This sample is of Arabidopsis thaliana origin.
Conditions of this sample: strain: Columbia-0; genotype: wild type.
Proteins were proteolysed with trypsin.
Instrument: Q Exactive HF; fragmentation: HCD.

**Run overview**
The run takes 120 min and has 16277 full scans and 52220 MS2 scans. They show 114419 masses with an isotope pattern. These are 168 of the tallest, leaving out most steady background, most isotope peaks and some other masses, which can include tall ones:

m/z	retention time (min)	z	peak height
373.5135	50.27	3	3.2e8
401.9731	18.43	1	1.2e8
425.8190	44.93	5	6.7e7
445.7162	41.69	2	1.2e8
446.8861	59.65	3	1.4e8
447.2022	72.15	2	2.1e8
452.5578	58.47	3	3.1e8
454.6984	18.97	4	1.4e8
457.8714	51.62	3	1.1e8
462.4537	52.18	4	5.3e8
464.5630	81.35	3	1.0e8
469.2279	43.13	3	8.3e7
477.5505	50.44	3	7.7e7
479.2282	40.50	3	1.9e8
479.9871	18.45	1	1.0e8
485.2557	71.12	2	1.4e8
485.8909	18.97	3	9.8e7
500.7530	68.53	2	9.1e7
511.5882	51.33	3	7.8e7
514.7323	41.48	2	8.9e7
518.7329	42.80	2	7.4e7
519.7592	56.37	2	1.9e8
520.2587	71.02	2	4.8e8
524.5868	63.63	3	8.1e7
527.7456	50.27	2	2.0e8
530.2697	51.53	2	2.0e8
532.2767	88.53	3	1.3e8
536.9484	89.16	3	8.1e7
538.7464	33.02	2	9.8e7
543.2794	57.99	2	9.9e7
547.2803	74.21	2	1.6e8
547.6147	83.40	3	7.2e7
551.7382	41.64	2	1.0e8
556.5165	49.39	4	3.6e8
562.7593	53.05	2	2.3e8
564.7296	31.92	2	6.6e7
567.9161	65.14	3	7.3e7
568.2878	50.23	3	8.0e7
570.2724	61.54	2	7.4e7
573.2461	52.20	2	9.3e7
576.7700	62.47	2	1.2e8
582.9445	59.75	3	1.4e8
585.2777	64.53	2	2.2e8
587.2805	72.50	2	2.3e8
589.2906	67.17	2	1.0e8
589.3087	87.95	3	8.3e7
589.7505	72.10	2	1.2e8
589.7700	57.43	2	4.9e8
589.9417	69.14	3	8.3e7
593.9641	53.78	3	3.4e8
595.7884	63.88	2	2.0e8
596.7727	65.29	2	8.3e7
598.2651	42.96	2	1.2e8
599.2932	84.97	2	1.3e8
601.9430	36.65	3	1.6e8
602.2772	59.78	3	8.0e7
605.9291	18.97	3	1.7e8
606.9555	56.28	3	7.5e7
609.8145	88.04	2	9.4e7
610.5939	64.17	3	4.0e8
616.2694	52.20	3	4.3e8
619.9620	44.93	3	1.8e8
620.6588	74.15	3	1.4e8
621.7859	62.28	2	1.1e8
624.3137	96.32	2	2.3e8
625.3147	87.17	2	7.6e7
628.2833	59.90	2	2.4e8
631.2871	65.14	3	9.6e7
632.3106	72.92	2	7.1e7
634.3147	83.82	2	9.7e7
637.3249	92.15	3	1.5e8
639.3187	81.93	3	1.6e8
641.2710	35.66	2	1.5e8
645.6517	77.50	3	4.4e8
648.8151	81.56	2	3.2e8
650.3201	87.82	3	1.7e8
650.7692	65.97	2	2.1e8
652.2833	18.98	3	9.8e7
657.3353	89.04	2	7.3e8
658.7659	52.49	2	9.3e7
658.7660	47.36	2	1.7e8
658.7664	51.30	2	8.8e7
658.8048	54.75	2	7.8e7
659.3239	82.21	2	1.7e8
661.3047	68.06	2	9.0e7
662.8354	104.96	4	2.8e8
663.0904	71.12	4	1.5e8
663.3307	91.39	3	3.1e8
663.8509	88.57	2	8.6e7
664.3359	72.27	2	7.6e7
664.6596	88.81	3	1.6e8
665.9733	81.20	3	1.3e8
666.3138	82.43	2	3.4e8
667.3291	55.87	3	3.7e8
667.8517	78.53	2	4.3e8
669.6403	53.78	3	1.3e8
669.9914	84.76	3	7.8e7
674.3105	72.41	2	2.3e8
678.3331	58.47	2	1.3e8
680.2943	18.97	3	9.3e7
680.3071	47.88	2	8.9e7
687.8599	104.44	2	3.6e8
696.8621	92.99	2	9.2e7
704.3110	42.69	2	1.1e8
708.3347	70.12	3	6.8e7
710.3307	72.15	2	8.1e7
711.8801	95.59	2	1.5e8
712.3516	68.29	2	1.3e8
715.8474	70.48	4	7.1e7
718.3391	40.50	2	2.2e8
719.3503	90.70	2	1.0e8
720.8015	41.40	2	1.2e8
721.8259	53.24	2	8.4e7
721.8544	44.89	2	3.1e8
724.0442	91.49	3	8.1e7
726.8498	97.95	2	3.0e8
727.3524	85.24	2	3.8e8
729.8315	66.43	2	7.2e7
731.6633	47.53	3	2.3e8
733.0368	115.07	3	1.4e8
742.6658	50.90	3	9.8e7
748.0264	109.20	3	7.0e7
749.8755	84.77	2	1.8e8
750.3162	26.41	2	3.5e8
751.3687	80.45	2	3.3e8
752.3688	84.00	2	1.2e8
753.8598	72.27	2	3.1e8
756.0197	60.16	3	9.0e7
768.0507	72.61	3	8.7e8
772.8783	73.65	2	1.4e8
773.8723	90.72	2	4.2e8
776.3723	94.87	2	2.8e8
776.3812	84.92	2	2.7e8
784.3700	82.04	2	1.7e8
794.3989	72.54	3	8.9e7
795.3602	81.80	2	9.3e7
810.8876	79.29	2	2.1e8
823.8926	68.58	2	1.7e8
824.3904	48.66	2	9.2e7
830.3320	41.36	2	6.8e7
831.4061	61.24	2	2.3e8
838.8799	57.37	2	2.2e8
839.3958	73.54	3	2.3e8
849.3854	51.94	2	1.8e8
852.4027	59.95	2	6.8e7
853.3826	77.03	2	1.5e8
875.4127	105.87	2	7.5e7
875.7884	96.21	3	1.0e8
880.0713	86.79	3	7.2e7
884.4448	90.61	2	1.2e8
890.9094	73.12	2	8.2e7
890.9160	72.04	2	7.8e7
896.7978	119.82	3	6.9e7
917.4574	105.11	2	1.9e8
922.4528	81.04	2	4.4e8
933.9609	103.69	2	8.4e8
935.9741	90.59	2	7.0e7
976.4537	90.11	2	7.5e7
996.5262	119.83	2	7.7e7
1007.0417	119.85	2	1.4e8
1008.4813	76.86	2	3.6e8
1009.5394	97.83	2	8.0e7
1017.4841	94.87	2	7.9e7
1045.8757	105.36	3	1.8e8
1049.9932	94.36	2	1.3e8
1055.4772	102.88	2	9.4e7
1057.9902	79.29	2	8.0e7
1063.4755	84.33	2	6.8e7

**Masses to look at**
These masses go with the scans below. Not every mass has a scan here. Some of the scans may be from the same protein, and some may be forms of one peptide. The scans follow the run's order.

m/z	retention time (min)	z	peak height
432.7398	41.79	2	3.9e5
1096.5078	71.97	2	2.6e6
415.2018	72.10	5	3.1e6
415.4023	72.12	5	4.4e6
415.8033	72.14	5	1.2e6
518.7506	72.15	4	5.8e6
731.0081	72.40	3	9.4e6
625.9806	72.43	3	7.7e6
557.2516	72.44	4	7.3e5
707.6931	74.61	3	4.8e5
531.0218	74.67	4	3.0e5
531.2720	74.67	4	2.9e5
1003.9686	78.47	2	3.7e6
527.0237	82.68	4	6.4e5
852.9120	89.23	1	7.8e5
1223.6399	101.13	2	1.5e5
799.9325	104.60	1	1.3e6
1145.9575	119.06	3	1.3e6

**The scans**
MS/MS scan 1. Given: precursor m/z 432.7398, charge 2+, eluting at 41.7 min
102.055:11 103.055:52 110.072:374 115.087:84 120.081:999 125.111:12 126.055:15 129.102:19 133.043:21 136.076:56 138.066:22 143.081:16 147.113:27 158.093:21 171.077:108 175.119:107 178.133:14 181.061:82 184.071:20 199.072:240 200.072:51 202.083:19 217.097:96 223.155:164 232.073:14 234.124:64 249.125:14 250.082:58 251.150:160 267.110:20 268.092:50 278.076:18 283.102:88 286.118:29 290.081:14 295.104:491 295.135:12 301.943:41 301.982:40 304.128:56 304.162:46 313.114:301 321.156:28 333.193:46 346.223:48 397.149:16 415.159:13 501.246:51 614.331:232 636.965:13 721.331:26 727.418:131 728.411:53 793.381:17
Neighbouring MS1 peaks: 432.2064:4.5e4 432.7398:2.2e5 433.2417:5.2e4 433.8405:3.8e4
Peaks accounted for: 175.12 y1 +R; 614.33 y5; 727.42 y6 +L; 251.15 b2 +HL; 158.09 y1-NH3; 223.16 a2; 110.07 H immonium
Assignment: HLPDQVR 0.40; or another sequence or form 0.60

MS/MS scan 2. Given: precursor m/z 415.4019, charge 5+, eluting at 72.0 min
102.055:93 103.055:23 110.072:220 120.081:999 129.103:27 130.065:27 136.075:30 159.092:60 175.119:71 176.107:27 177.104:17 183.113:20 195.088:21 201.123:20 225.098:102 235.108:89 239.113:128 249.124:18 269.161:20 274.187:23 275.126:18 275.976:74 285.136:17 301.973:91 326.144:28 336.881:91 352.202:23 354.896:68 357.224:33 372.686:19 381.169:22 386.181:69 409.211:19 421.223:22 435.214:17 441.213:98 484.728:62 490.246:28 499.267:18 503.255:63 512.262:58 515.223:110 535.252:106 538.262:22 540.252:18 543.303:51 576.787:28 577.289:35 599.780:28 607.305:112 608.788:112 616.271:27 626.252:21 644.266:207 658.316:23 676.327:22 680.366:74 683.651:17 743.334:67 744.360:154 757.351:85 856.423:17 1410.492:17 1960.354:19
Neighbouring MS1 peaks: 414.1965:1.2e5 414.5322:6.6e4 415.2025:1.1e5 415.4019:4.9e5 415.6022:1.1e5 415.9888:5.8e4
Peaks accounted for: 175.12 y1 +R; 274.19 y2 +V; 421.22 y3 +M[Oxidation]; 607.31 y4 +W; 744.36 y5 +H; 372.69 y5++; 441.21 y6++ +H; 484.73 y7++ +S; 535.25 y8++ +T; 608.79 y9++ +F; 658.32 y10++ +V; 352.20 b3 +LTH; 499.27 b4 +F; 757.35 b6 +EE; 856.42 b7 +V; 357.22 y3-CH4SO; 543.30 y4-CH4SO; 680.37 y5-CH4SO; 503.26 y8-CH4SO++; 576.79 y9-CH4SO++; 599.78 y9-H2O++; 225.10 SH internal; 239.11 TH internal; 249.12 FT internal; 275.13 HH internal; 285.14 HF internal; 326.14 TSH internal; 386.18 THF internal; 515.22 THFE internal; 102.06 E immonium; 110.07 H immonium; 120.08 F immonium; 159.09 W immonium; 577.29 y9-CH4SO++ 13C
Assignment: LTHFEEVFTSHHWM[Oxidation]VR via the M+1 peak 0.98

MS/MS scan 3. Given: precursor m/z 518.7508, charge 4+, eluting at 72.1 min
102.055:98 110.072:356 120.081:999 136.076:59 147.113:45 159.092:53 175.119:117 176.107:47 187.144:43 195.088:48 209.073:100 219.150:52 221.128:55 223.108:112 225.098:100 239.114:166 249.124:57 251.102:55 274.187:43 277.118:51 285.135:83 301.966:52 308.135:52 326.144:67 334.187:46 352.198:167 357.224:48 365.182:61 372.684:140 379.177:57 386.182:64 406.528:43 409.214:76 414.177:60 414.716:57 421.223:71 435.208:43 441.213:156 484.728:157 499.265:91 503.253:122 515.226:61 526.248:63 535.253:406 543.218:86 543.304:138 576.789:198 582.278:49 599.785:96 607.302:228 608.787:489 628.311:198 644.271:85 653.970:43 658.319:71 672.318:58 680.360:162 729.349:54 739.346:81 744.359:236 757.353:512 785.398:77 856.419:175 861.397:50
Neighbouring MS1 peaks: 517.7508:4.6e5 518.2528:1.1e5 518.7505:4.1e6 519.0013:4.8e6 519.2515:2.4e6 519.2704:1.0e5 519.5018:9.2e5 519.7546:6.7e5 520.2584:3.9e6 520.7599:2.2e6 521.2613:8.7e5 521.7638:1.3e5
Peaks accounted for: 175.12 y1 +R; 274.19 y2 +V; 421.22 y3 +M[Oxidation]; 607.30 y4 +W; 744.36 y5 +H; 372.68 y5++; 441.21 y6++ +H; 484.73 y7++ +S; 535.25 y8++ +T; 608.79 y9++ +F; 658.32 y10++ +V; 352.20 b3 +LTH; 499.27 b4 +F; 628.31 b5 +E; 757.35 b6 +E; 379.18 b6++; 856.42 b7 +V; 357.22 y3-CH4SO; 543.30 y4-CH4SO; 680.36 y5-CH4SO; 409.21 y6-CH4SO++; 503.25 y8-CH4SO++; 526.25 y8-H2O++; 576.79 y9-CH4SO++; 599.79 y9-H2O++; 334.19 b3-H2O; 739.35 b6-H2O; 187.14 a2; 221.13 FT-CO internal; 225.10 SH internal; 239.11 TH internal; 249.12 FT internal; 277.12 FE internal; 285.14 HF internal; 308.14 TSH-H2O internal; 326.14 TSH internal; 386.18 THF internal; 414.18 HFE internal; 515.23 THFE internal; 543.22 HFEE internal; 102.06 E immonium; 110.07 H immonium; 120.08 F immonium; 159.09 W immonium
Assignment: LTHFEEVFTSHHWM[Oxidation]VR 0.99

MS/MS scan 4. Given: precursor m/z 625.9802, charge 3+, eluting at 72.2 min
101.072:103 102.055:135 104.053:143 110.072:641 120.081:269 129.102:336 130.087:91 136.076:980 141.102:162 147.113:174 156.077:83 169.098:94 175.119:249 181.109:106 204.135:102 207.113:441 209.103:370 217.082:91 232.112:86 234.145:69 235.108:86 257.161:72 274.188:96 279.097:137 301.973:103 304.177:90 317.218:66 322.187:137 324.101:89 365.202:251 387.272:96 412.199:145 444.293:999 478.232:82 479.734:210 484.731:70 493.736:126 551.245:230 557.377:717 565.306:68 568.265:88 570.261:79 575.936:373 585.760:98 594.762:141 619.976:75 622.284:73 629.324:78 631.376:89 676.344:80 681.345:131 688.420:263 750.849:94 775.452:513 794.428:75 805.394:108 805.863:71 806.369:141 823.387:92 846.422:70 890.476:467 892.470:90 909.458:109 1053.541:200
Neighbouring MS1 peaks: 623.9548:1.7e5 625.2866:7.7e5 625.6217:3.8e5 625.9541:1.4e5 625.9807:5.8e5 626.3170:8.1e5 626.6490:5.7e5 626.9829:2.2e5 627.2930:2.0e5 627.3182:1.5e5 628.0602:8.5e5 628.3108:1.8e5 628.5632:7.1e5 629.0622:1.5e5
Peaks accounted for: 175.12 y1 +R; 274.19 y2 +V; 387.27 y3 +I; 444.29 y4 +G; 557.38 y5 +L; 688.42 y6 +M; 775.45 y7 +S; 890.48 y8 +D; 1053.54 y9 +Y; 209.10 b2 +HA; 322.19 b3 +L; 565.31 b5 +KD; 823.39 b7 +EE; 412.20 b7++; 493.74 b8++ +Y; 551.25 b9++ +D; 594.76 b10++ +S; 257.16 y2-NH3; 304.18 b3-H2O; 676.34 b6-H2O; 806.37 b7-NH3; 484.73 b8-H2O++; 585.76 b10-H2O++; 181.11 a2; 619.98 precursor-H2O+++; 279.10 YD internal; 102.06 E immonium; 104.05 M immonium; 110.07 H immonium; 136.08 Y immonium
Assignment: HALKDEEYDSMLGIVR 0.99

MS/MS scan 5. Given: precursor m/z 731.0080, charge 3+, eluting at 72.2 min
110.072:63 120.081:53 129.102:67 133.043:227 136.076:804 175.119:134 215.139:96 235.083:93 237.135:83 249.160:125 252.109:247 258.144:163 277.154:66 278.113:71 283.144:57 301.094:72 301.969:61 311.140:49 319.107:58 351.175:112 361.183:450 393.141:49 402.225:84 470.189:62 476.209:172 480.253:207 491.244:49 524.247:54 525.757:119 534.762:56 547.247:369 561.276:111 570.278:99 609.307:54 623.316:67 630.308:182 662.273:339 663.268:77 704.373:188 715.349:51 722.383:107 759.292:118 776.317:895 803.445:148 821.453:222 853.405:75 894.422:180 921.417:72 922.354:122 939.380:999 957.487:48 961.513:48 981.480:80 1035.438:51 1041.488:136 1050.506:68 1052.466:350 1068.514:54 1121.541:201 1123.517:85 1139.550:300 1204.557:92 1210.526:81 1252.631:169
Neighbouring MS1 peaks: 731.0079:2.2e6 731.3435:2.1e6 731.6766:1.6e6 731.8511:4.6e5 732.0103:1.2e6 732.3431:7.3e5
Peaks accounted for: 175.12 y1 +R; 361.18 y3 +GE; 476.21 y4 +D; 547.25 y5 +A; 662.27 y6 +D; 776.32 y7 +N; 939.38 y8 +Y; 470.19 y8++; 1052.47 y9 +L; 1210.53 y11 +SA; 722.38 b7; 821.45 b8 +V; 981.48 b9 +C[Carbamidomethyl]; 491.24 b9++; 1068.51 b10 +S; 534.76 b10++; 1139.55 b11 +A; 570.28 b11++; 1252.63 b12 +L; 759.29 y7-NH3; 922.35 y8-NH3; 1035.44 y9-NH3; 704.37 b7-H2O; 803.45 b8-H2O; 402.23 b8-H2O++; 1050.51 b10-H2O; 525.76 b10-H2O++; 1121.54 b11-H2O; 561.28 b11-H2O++; 215.14 a2; 249.16 LY-CO internal; 277.15 LY internal; 278.11 YN internal; 301.09 C[Carbamidomethyl]SA-H2O internal; 319.11 C[Carbamidomethyl]SA internal; 393.14 YND internal; 110.07 H immonium; 133.04 C(cam) immonium; 136.08 Y immonium
Assignment: ELGAHTLVC[Carbamidomethyl]SALYNDADGER 0.99

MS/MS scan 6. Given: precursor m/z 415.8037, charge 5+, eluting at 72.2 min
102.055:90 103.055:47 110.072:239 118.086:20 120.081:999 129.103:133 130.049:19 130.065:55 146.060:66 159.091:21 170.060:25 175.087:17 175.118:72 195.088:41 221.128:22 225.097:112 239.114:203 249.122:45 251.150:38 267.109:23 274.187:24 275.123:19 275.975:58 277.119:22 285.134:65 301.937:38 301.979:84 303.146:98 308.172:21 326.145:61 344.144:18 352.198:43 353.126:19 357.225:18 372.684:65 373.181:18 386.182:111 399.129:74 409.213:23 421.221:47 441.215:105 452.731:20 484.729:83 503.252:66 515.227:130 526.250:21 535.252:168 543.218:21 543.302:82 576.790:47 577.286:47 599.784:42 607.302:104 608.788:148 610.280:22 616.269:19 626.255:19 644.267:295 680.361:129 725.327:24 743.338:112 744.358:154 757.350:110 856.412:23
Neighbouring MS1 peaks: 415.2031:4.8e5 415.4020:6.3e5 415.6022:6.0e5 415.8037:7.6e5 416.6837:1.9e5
Peaks accounted for: 175.12 y1 +R; 274.19 y2 +V; 421.22 y3 +M[Oxidation]; 607.30 y4 +W; 744.36 y5 +H; 372.68 y5++; 441.22 y6++ +H; 484.73 y7++ +S; 535.25 y8++ +T; 608.79 y9++ +F; 352.20 b3 +LTH; 757.35 b6 +FEE; 856.41 b7 +V; 357.23 y3-CH4SO; 543.30 y4-CH4SO; 680.36 y5-CH4SO; 409.21 y6-CH4SO++; 452.73 y7-CH4SO++; 503.25 y8-CH4SO++; 526.25 y8-H2O++; 576.79 y9-CH4SO++; 599.78 y9-H2O++; 221.13 FT-CO internal; 225.10 SH internal; 239.11 TH internal; 249.12 FT internal; 275.12 HH internal; 277.12 FE internal; 285.13 HF internal; 326.15 TSH internal; 386.18 THF internal; 515.23 THFE internal; 543.22 HFEE internal; 102.06 E immonium; 110.07 H immonium; 120.08 F immonium; 159.09 W immonium
Assignment: LTHFEEVFTSHHWM[Oxidation]VR via the M+3 peak 0.95

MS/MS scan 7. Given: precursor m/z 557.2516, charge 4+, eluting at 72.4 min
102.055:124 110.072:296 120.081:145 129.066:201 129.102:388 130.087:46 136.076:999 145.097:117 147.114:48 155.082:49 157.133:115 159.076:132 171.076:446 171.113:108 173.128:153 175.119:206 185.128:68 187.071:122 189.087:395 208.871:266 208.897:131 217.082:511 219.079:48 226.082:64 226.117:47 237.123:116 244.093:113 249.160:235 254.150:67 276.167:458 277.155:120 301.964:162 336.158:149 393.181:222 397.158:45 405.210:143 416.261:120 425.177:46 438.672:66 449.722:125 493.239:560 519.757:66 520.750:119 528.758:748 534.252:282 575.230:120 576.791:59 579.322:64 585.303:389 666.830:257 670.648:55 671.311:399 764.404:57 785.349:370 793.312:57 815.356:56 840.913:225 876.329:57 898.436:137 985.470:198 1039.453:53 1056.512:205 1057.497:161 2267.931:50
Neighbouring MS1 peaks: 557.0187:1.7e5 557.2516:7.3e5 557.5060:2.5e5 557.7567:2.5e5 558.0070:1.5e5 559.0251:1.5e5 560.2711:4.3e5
Peaks accounted for: 175.12 y1 +R; 276.17 y2 +T; 405.21 y3 +E; 534.25 y4 +E; 671.31 y5 +H; 336.16 y5++; 785.35 y6 +N; 393.18 y6++; 898.44 y7 +L; 449.72 y7++; 985.47 y8 +S; 493.24 y8++; 1056.51 y9 +A; 528.76 y9++; 585.30 y10++ +L; 666.83 y11++ +Y; 670.65 y17+++; 217.08 b2 +TD; 575.23 b5 +DDK; 793.31 b7 +M[Oxidation]A; 397.16 b7++; 519.76 y9-H2O++; 576.79 y10-NH3++; 438.67 b8-H2O++; 189.09 a2; 157.13 LA-CO internal; 159.08 AS internal; 185.13 LA internal; 219.08 M[Oxidation]A internal; 249.16 YL-CO internal; 277.16 YL internal; 102.06 E immonium; 110.07 H immonium; 136.08 Y immonium
Assignment: TDDDKM[Oxidation]ATYLASLNHEETR 0.90

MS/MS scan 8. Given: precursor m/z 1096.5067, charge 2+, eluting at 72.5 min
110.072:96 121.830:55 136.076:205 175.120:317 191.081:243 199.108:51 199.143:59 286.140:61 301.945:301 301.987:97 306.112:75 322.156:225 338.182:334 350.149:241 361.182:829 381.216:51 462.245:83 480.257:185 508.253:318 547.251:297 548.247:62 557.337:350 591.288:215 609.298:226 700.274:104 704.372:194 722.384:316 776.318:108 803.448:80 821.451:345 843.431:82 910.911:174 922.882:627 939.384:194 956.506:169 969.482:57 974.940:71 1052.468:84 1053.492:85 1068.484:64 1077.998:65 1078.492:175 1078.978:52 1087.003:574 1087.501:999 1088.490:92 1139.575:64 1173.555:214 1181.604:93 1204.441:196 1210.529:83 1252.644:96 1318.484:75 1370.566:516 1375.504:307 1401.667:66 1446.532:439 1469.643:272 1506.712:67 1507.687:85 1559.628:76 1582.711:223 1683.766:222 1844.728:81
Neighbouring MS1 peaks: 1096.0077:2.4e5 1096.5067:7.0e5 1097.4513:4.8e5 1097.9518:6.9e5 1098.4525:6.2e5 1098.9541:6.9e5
Peaks accounted for: 175.12 y1 +R; 361.18 y3 +GE; 547.25 y5 +AD; 776.32 y7 +ND; 939.38 y8 +Y; 1052.47 y9 +L; 1210.53 y11 +SA; 1370.57 y12 +C[Carbamidomethyl]; 1469.64 y13 +V; 1582.71 y14 +L; 1683.77 y15 +T; 910.91 y16++ +H; 974.94 y18++ +GA; 508.25 b5; 609.30 b6 +T; 722.38 b7 +L; 821.45 b8 +V; 1252.64 b12; 591.29 b6-H2O; 704.37 b7-H2O; 803.45 b8-H2O; 480.26 a5; 1087.00 precursor-H2O++; 1087.50 precursor-NH3++; 110.07 H immonium; 136.08 Y immonium
Assignment: ELGAHTLVC[Carbamidomethyl]SALYNDADGER via the M+1 peak 0.99

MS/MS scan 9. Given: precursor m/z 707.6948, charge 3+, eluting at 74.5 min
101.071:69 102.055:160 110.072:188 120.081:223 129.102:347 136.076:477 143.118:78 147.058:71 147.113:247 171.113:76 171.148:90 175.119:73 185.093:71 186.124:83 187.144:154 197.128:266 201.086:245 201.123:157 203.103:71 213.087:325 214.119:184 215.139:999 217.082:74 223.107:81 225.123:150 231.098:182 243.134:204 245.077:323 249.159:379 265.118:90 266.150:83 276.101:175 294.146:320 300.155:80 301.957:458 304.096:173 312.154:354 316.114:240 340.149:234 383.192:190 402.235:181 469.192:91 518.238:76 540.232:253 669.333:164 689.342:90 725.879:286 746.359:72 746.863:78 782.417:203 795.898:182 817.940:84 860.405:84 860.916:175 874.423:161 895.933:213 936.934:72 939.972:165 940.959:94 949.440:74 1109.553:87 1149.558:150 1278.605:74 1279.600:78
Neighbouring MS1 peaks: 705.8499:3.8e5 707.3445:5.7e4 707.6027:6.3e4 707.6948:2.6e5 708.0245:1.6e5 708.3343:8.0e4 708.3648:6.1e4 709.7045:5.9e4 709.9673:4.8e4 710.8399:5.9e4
Peaks accounted for: 147.11 y1 +K; 294.15 y2 +M[Oxidation]; 518.24 y4 +HS; 669.33 y12++; 725.88 y13++ +I; 782.42 y14++ +L; 817.94 y15++ +A; 939.97 y17++ +DE; 243.13 b2 +EI; 129.10 y1-H2O; 300.16 y5-H2O++; 1149.56 y10-NH3; 225.12 b2-H2O; 340.15 b3-H2O; 469.19 b4-H2O; 540.23 b5-H2O; 102.06 a1; 215.14 a2; 316.11 DEA internal; 110.07 H immonium
Assignment: EIDEALINGHIDIAVHSM[Oxidation]K 0.90

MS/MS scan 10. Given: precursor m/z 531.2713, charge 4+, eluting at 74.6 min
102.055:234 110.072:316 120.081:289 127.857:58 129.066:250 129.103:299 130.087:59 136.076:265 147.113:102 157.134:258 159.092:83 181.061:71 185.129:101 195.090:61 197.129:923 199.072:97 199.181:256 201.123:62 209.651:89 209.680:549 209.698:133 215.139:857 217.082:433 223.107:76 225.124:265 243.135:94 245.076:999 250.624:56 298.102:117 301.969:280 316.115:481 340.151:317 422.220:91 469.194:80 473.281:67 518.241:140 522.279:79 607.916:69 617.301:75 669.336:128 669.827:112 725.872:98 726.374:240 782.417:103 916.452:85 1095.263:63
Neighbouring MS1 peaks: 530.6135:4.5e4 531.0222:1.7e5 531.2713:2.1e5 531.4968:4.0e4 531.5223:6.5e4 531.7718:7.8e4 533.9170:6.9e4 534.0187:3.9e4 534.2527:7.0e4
Peaks accounted for: 147.11 y1 +K; 518.24 y4 +HSM[Oxidation]; 617.30 y5 +V; 916.45 y8 +DIA; 669.34 y12++; 725.87 y13++ +I; 782.42 y14++ +L; 243.14 b2 +EI; 129.10 y1-H2O; 130.09 y1-NH3; 225.12 b2-H2O; 340.15 b3-H2O; 469.19 b4-H2O; 102.06 a1; 215.14 a2; 298.10 DEA-H2O internal; 316.12 DEA internal; 110.07 H immonium; 726.37 y13++ 13C
Assignment: EIDEALINGHIDIAVHSM[Oxidation]K via the M+1 peak 0.85; or EIDEALIN[Deamidated]GHIDIAVHSM[Oxidation]K 0.05

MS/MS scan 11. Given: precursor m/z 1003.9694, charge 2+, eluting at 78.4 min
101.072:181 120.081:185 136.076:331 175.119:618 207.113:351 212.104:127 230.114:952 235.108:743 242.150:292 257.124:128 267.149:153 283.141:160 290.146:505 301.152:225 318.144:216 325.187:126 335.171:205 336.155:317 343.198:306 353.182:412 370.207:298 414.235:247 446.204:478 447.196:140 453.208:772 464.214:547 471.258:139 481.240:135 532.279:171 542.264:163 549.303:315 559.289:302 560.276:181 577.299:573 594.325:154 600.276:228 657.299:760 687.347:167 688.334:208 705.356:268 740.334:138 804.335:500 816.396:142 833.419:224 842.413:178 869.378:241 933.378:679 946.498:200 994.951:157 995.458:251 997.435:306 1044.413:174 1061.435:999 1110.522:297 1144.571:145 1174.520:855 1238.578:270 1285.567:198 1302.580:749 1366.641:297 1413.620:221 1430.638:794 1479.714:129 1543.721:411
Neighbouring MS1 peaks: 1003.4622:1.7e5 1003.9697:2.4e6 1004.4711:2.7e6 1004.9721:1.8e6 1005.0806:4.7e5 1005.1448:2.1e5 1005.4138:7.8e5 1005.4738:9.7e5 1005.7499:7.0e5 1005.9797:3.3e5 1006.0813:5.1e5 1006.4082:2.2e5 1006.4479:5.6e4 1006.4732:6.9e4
Peaks accounted for: 175.12 y1 +R; 290.15 y2 +D; 453.21 y3 +Y; 600.28 y4 +F; 657.30 y5 +G; 804.34 y6 +M[Oxidation]; 933.38 y7 +E; 1061.44 y8 +Q; 1174.52 y9 +L; 1302.58 y10 +Q; 1430.64 y11 +Q; 1543.72 y12 +L; 235.11 b2 +YA; 336.16 b3 +T; 464.21 b4 +Q; 577.30 b5 +L; 705.36 b6 +Q; 833.42 b7 +Q; 946.50 b8 +L; 740.33 y6-CH4SO; 869.38 y7-CH4SO; 997.44 y8-CH4SO; 1044.41 y8-NH3; 1110.52 y9-CH4SO; 1238.58 y10-CH4SO; 1366.64 y11-CH4SO; 1413.62 y11-NH3; 1479.71 y12-CH4SO; 318.14 b3-H2O; 446.20 b4-H2O; 559.29 b5-H2O; 560.28 b5-NH3; 687.35 b6-H2O; 688.33 b6-NH3; 816.40 b7-NH3; 207.11 a2; 549.30 a5; 995.46 precursor-NH3++; 212.10 TQ-H2O internal; 230.11 TQ internal; 242.15 QL internal; 257.12 QQ internal; 283.14 ATQ-H2O internal; 301.15 ATQ internal; 325.19 TQL-H2O internal; 343.20 TQL internal; 370.21 QLQ internal; 414.24 ATQL internal; 471.26 TQLQ internal; 101.07 Q immonium; 120.08 F immonium; 136.08 Y immonium
Assignment: YATQLQQLQEM[Oxidation]GFYDR 0.99

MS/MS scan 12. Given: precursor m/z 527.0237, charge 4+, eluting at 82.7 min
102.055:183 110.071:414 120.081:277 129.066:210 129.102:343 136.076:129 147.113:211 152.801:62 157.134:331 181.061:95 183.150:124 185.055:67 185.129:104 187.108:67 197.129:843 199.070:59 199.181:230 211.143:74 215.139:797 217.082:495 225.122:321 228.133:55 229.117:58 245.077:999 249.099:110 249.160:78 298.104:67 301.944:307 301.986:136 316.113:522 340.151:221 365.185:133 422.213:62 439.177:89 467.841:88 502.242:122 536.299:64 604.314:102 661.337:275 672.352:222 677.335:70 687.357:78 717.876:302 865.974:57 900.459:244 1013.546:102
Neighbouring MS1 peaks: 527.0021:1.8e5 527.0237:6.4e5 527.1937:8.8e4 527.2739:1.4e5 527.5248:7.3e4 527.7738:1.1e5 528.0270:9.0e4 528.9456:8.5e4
Compared with scan 9, the neutral mass is about 16.00 Da lighter. Recurring here: scan 9's y1. Shifted by that mass, divided by the ion's charge: that scan's y4 to 502.24, y12++ to 661.34, y13++ to 717.88.
Peaks accounted for: 147.11 y1 +K; 365.19 y3 +SM; 502.24 y4 +H; 672.35 y6 +AV; 900.46 y8 +DI; 1013.55 y9 +I; 604.31 y11++ +GH; 661.34 y12++ +N; 717.88 y13++ +I; 129.10 y1-H2O; 225.12 b2-H2O; 340.15 b3-H2O; 102.06 a1; 215.14 a2; 298.10 DEA-H2O internal; 316.11 DEA internal; 422.21 INGH internal; 110.07 H immonium
Assignment: EIDEALINGHIDIAVHSMK 0.99

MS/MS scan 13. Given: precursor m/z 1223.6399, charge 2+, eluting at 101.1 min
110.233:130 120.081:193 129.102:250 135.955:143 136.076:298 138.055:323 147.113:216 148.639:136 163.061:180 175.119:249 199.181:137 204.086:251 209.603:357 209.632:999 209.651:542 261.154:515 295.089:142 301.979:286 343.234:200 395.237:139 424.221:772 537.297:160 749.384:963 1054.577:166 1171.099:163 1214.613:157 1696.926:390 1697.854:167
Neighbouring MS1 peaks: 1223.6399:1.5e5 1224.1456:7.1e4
Peaks accounted for: 147.11 y1 +K; 261.15 y3 +GG; 424.22 y4 +Y; 537.30 y5 +I; 749.38 y7 +PD; 343.23 b3 +KLT; 1696.93 b15; 129.10 y1-H2O; 1214.61 precursor-NH3++; 136.08 Y immonium
Assignment: KLTPTLLEDIDESQLPDIYGGK via the M+1 peak 0.90

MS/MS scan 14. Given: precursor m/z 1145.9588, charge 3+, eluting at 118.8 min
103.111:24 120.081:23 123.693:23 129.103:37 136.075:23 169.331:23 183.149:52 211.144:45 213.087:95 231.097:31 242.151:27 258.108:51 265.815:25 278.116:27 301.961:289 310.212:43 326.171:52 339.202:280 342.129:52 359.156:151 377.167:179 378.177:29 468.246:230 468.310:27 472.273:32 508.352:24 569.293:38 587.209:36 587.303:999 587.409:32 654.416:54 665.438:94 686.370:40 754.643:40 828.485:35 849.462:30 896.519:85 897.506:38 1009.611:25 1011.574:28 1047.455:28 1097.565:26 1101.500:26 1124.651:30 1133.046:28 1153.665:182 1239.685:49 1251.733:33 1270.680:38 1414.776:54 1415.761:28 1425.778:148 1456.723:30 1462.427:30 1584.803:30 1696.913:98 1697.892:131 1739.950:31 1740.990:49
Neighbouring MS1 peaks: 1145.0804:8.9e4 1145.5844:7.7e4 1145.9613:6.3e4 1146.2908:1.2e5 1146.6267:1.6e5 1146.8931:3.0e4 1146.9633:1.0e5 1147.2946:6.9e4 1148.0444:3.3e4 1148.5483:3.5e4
Peaks accounted for: 377.17 y3 +QET; 587.30 y5 +PI; 686.37 y6 +V; 896.52 y8 +PL; 1009.61 y9 +L; 1251.73 y12 +GGK; 1414.78 y13 +Y; 1739.95 y16 +PDI; 654.42 b6; 1011.57 b9 +LED; 1124.65 b10 +I; 1239.69 b11 +D; 1696.91 b15; 1270.68 b23++; 231.10 y2-H2O; 359.16 y3-H2O; 569.29 y5-H2O; 183.15 LP-CO internal; 211.14 LP internal; 213.09 PD internal; 242.15 QL internal; 258.11 QE internal; 278.12 YGG internal; 310.21 PLV internal; 326.17 LPD internal; 339.20 QLP internal; 468.25 PIQE internal; 136.08 Y immonium
Assignment: KLTPTLLEDIDESQLPDIYGGKLPLVPIQET 0.90

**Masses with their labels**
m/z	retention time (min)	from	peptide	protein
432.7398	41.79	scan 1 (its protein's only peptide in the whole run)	HLPDQVR (only a guess)	F8M12.22, if the peptide is right (rests on one peptide)
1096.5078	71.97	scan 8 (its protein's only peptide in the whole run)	ELGAHTLVC[Carbamidomethyl]SALYNDADGER via the M+1 peak	TRAPPC13 (rests on one peptide)
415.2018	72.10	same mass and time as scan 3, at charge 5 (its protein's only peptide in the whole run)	LTHFEEVFTSHHWM[Oxidation]VR	STT3A (rests on one peptide)
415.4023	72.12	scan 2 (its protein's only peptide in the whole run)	LTHFEEVFTSHHWM[Oxidation]VR via the M+1 peak	STT3A (rests on one peptide)
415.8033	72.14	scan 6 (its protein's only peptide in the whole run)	LTHFEEVFTSHHWM[Oxidation]VR via the M+3 peak	STT3A (rests on one peptide)
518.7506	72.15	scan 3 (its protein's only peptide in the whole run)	LTHFEEVFTSHHWM[Oxidation]VR	STT3A (rests on one peptide)
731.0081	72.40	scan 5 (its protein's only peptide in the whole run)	ELGAHTLVC[Carbamidomethyl]SALYNDADGER	TRAPPC13 (rests on one peptide)
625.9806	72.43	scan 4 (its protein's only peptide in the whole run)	HALKDEEYDSMLGIVR	GAMMACA1 (rests on one peptide)
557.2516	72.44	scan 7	TDDDKM[Oxidation]ATYLASLNHEETR	HEMC
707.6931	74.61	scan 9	EIDEALINGHIDIAVHSM[Oxidation]K	HEMC
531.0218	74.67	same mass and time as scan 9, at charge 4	EIDEALINGHIDIAVHSM[Oxidation]K	HEMC
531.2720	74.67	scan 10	EIDEALINGHIDIAVHSM[Oxidation]K via the M+1 peak	HEMC
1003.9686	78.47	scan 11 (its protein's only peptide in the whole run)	YATQLQQLQEM[Oxidation]GFYDR	DSK2B (rests on one peptide)
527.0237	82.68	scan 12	EIDEALINGHIDIAVHSMK	HEMC
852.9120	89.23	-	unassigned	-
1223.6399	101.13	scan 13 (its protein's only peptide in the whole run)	KLTPTLLEDIDESQLPDIYGGK via the M+1 peak	CRAL-TRIO domain-containing protein (A0A178W2W3) (rests on one peptide)
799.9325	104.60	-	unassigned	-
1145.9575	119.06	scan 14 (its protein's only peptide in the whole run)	KLTPTLLEDIDESQLPDIYGGKLPLVPIQET	CRAL-TRIO domain-containing protein (A0A178W2W3) (rests on one peptide)

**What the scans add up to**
- Scans 7, 9, 10 and 12: 2 peptides of Porphobilinogen deaminase, chloroplastic (HEMC, Q43316). These scans cover residues 138-156 and 281-299 of its 382 residues.
- Scans 13 and 14: 2 peptides of CRAL-TRIO domain-containing protein (At1g01630, A0A178W2W3). These scans cover residues 225-255 of its 255 residues.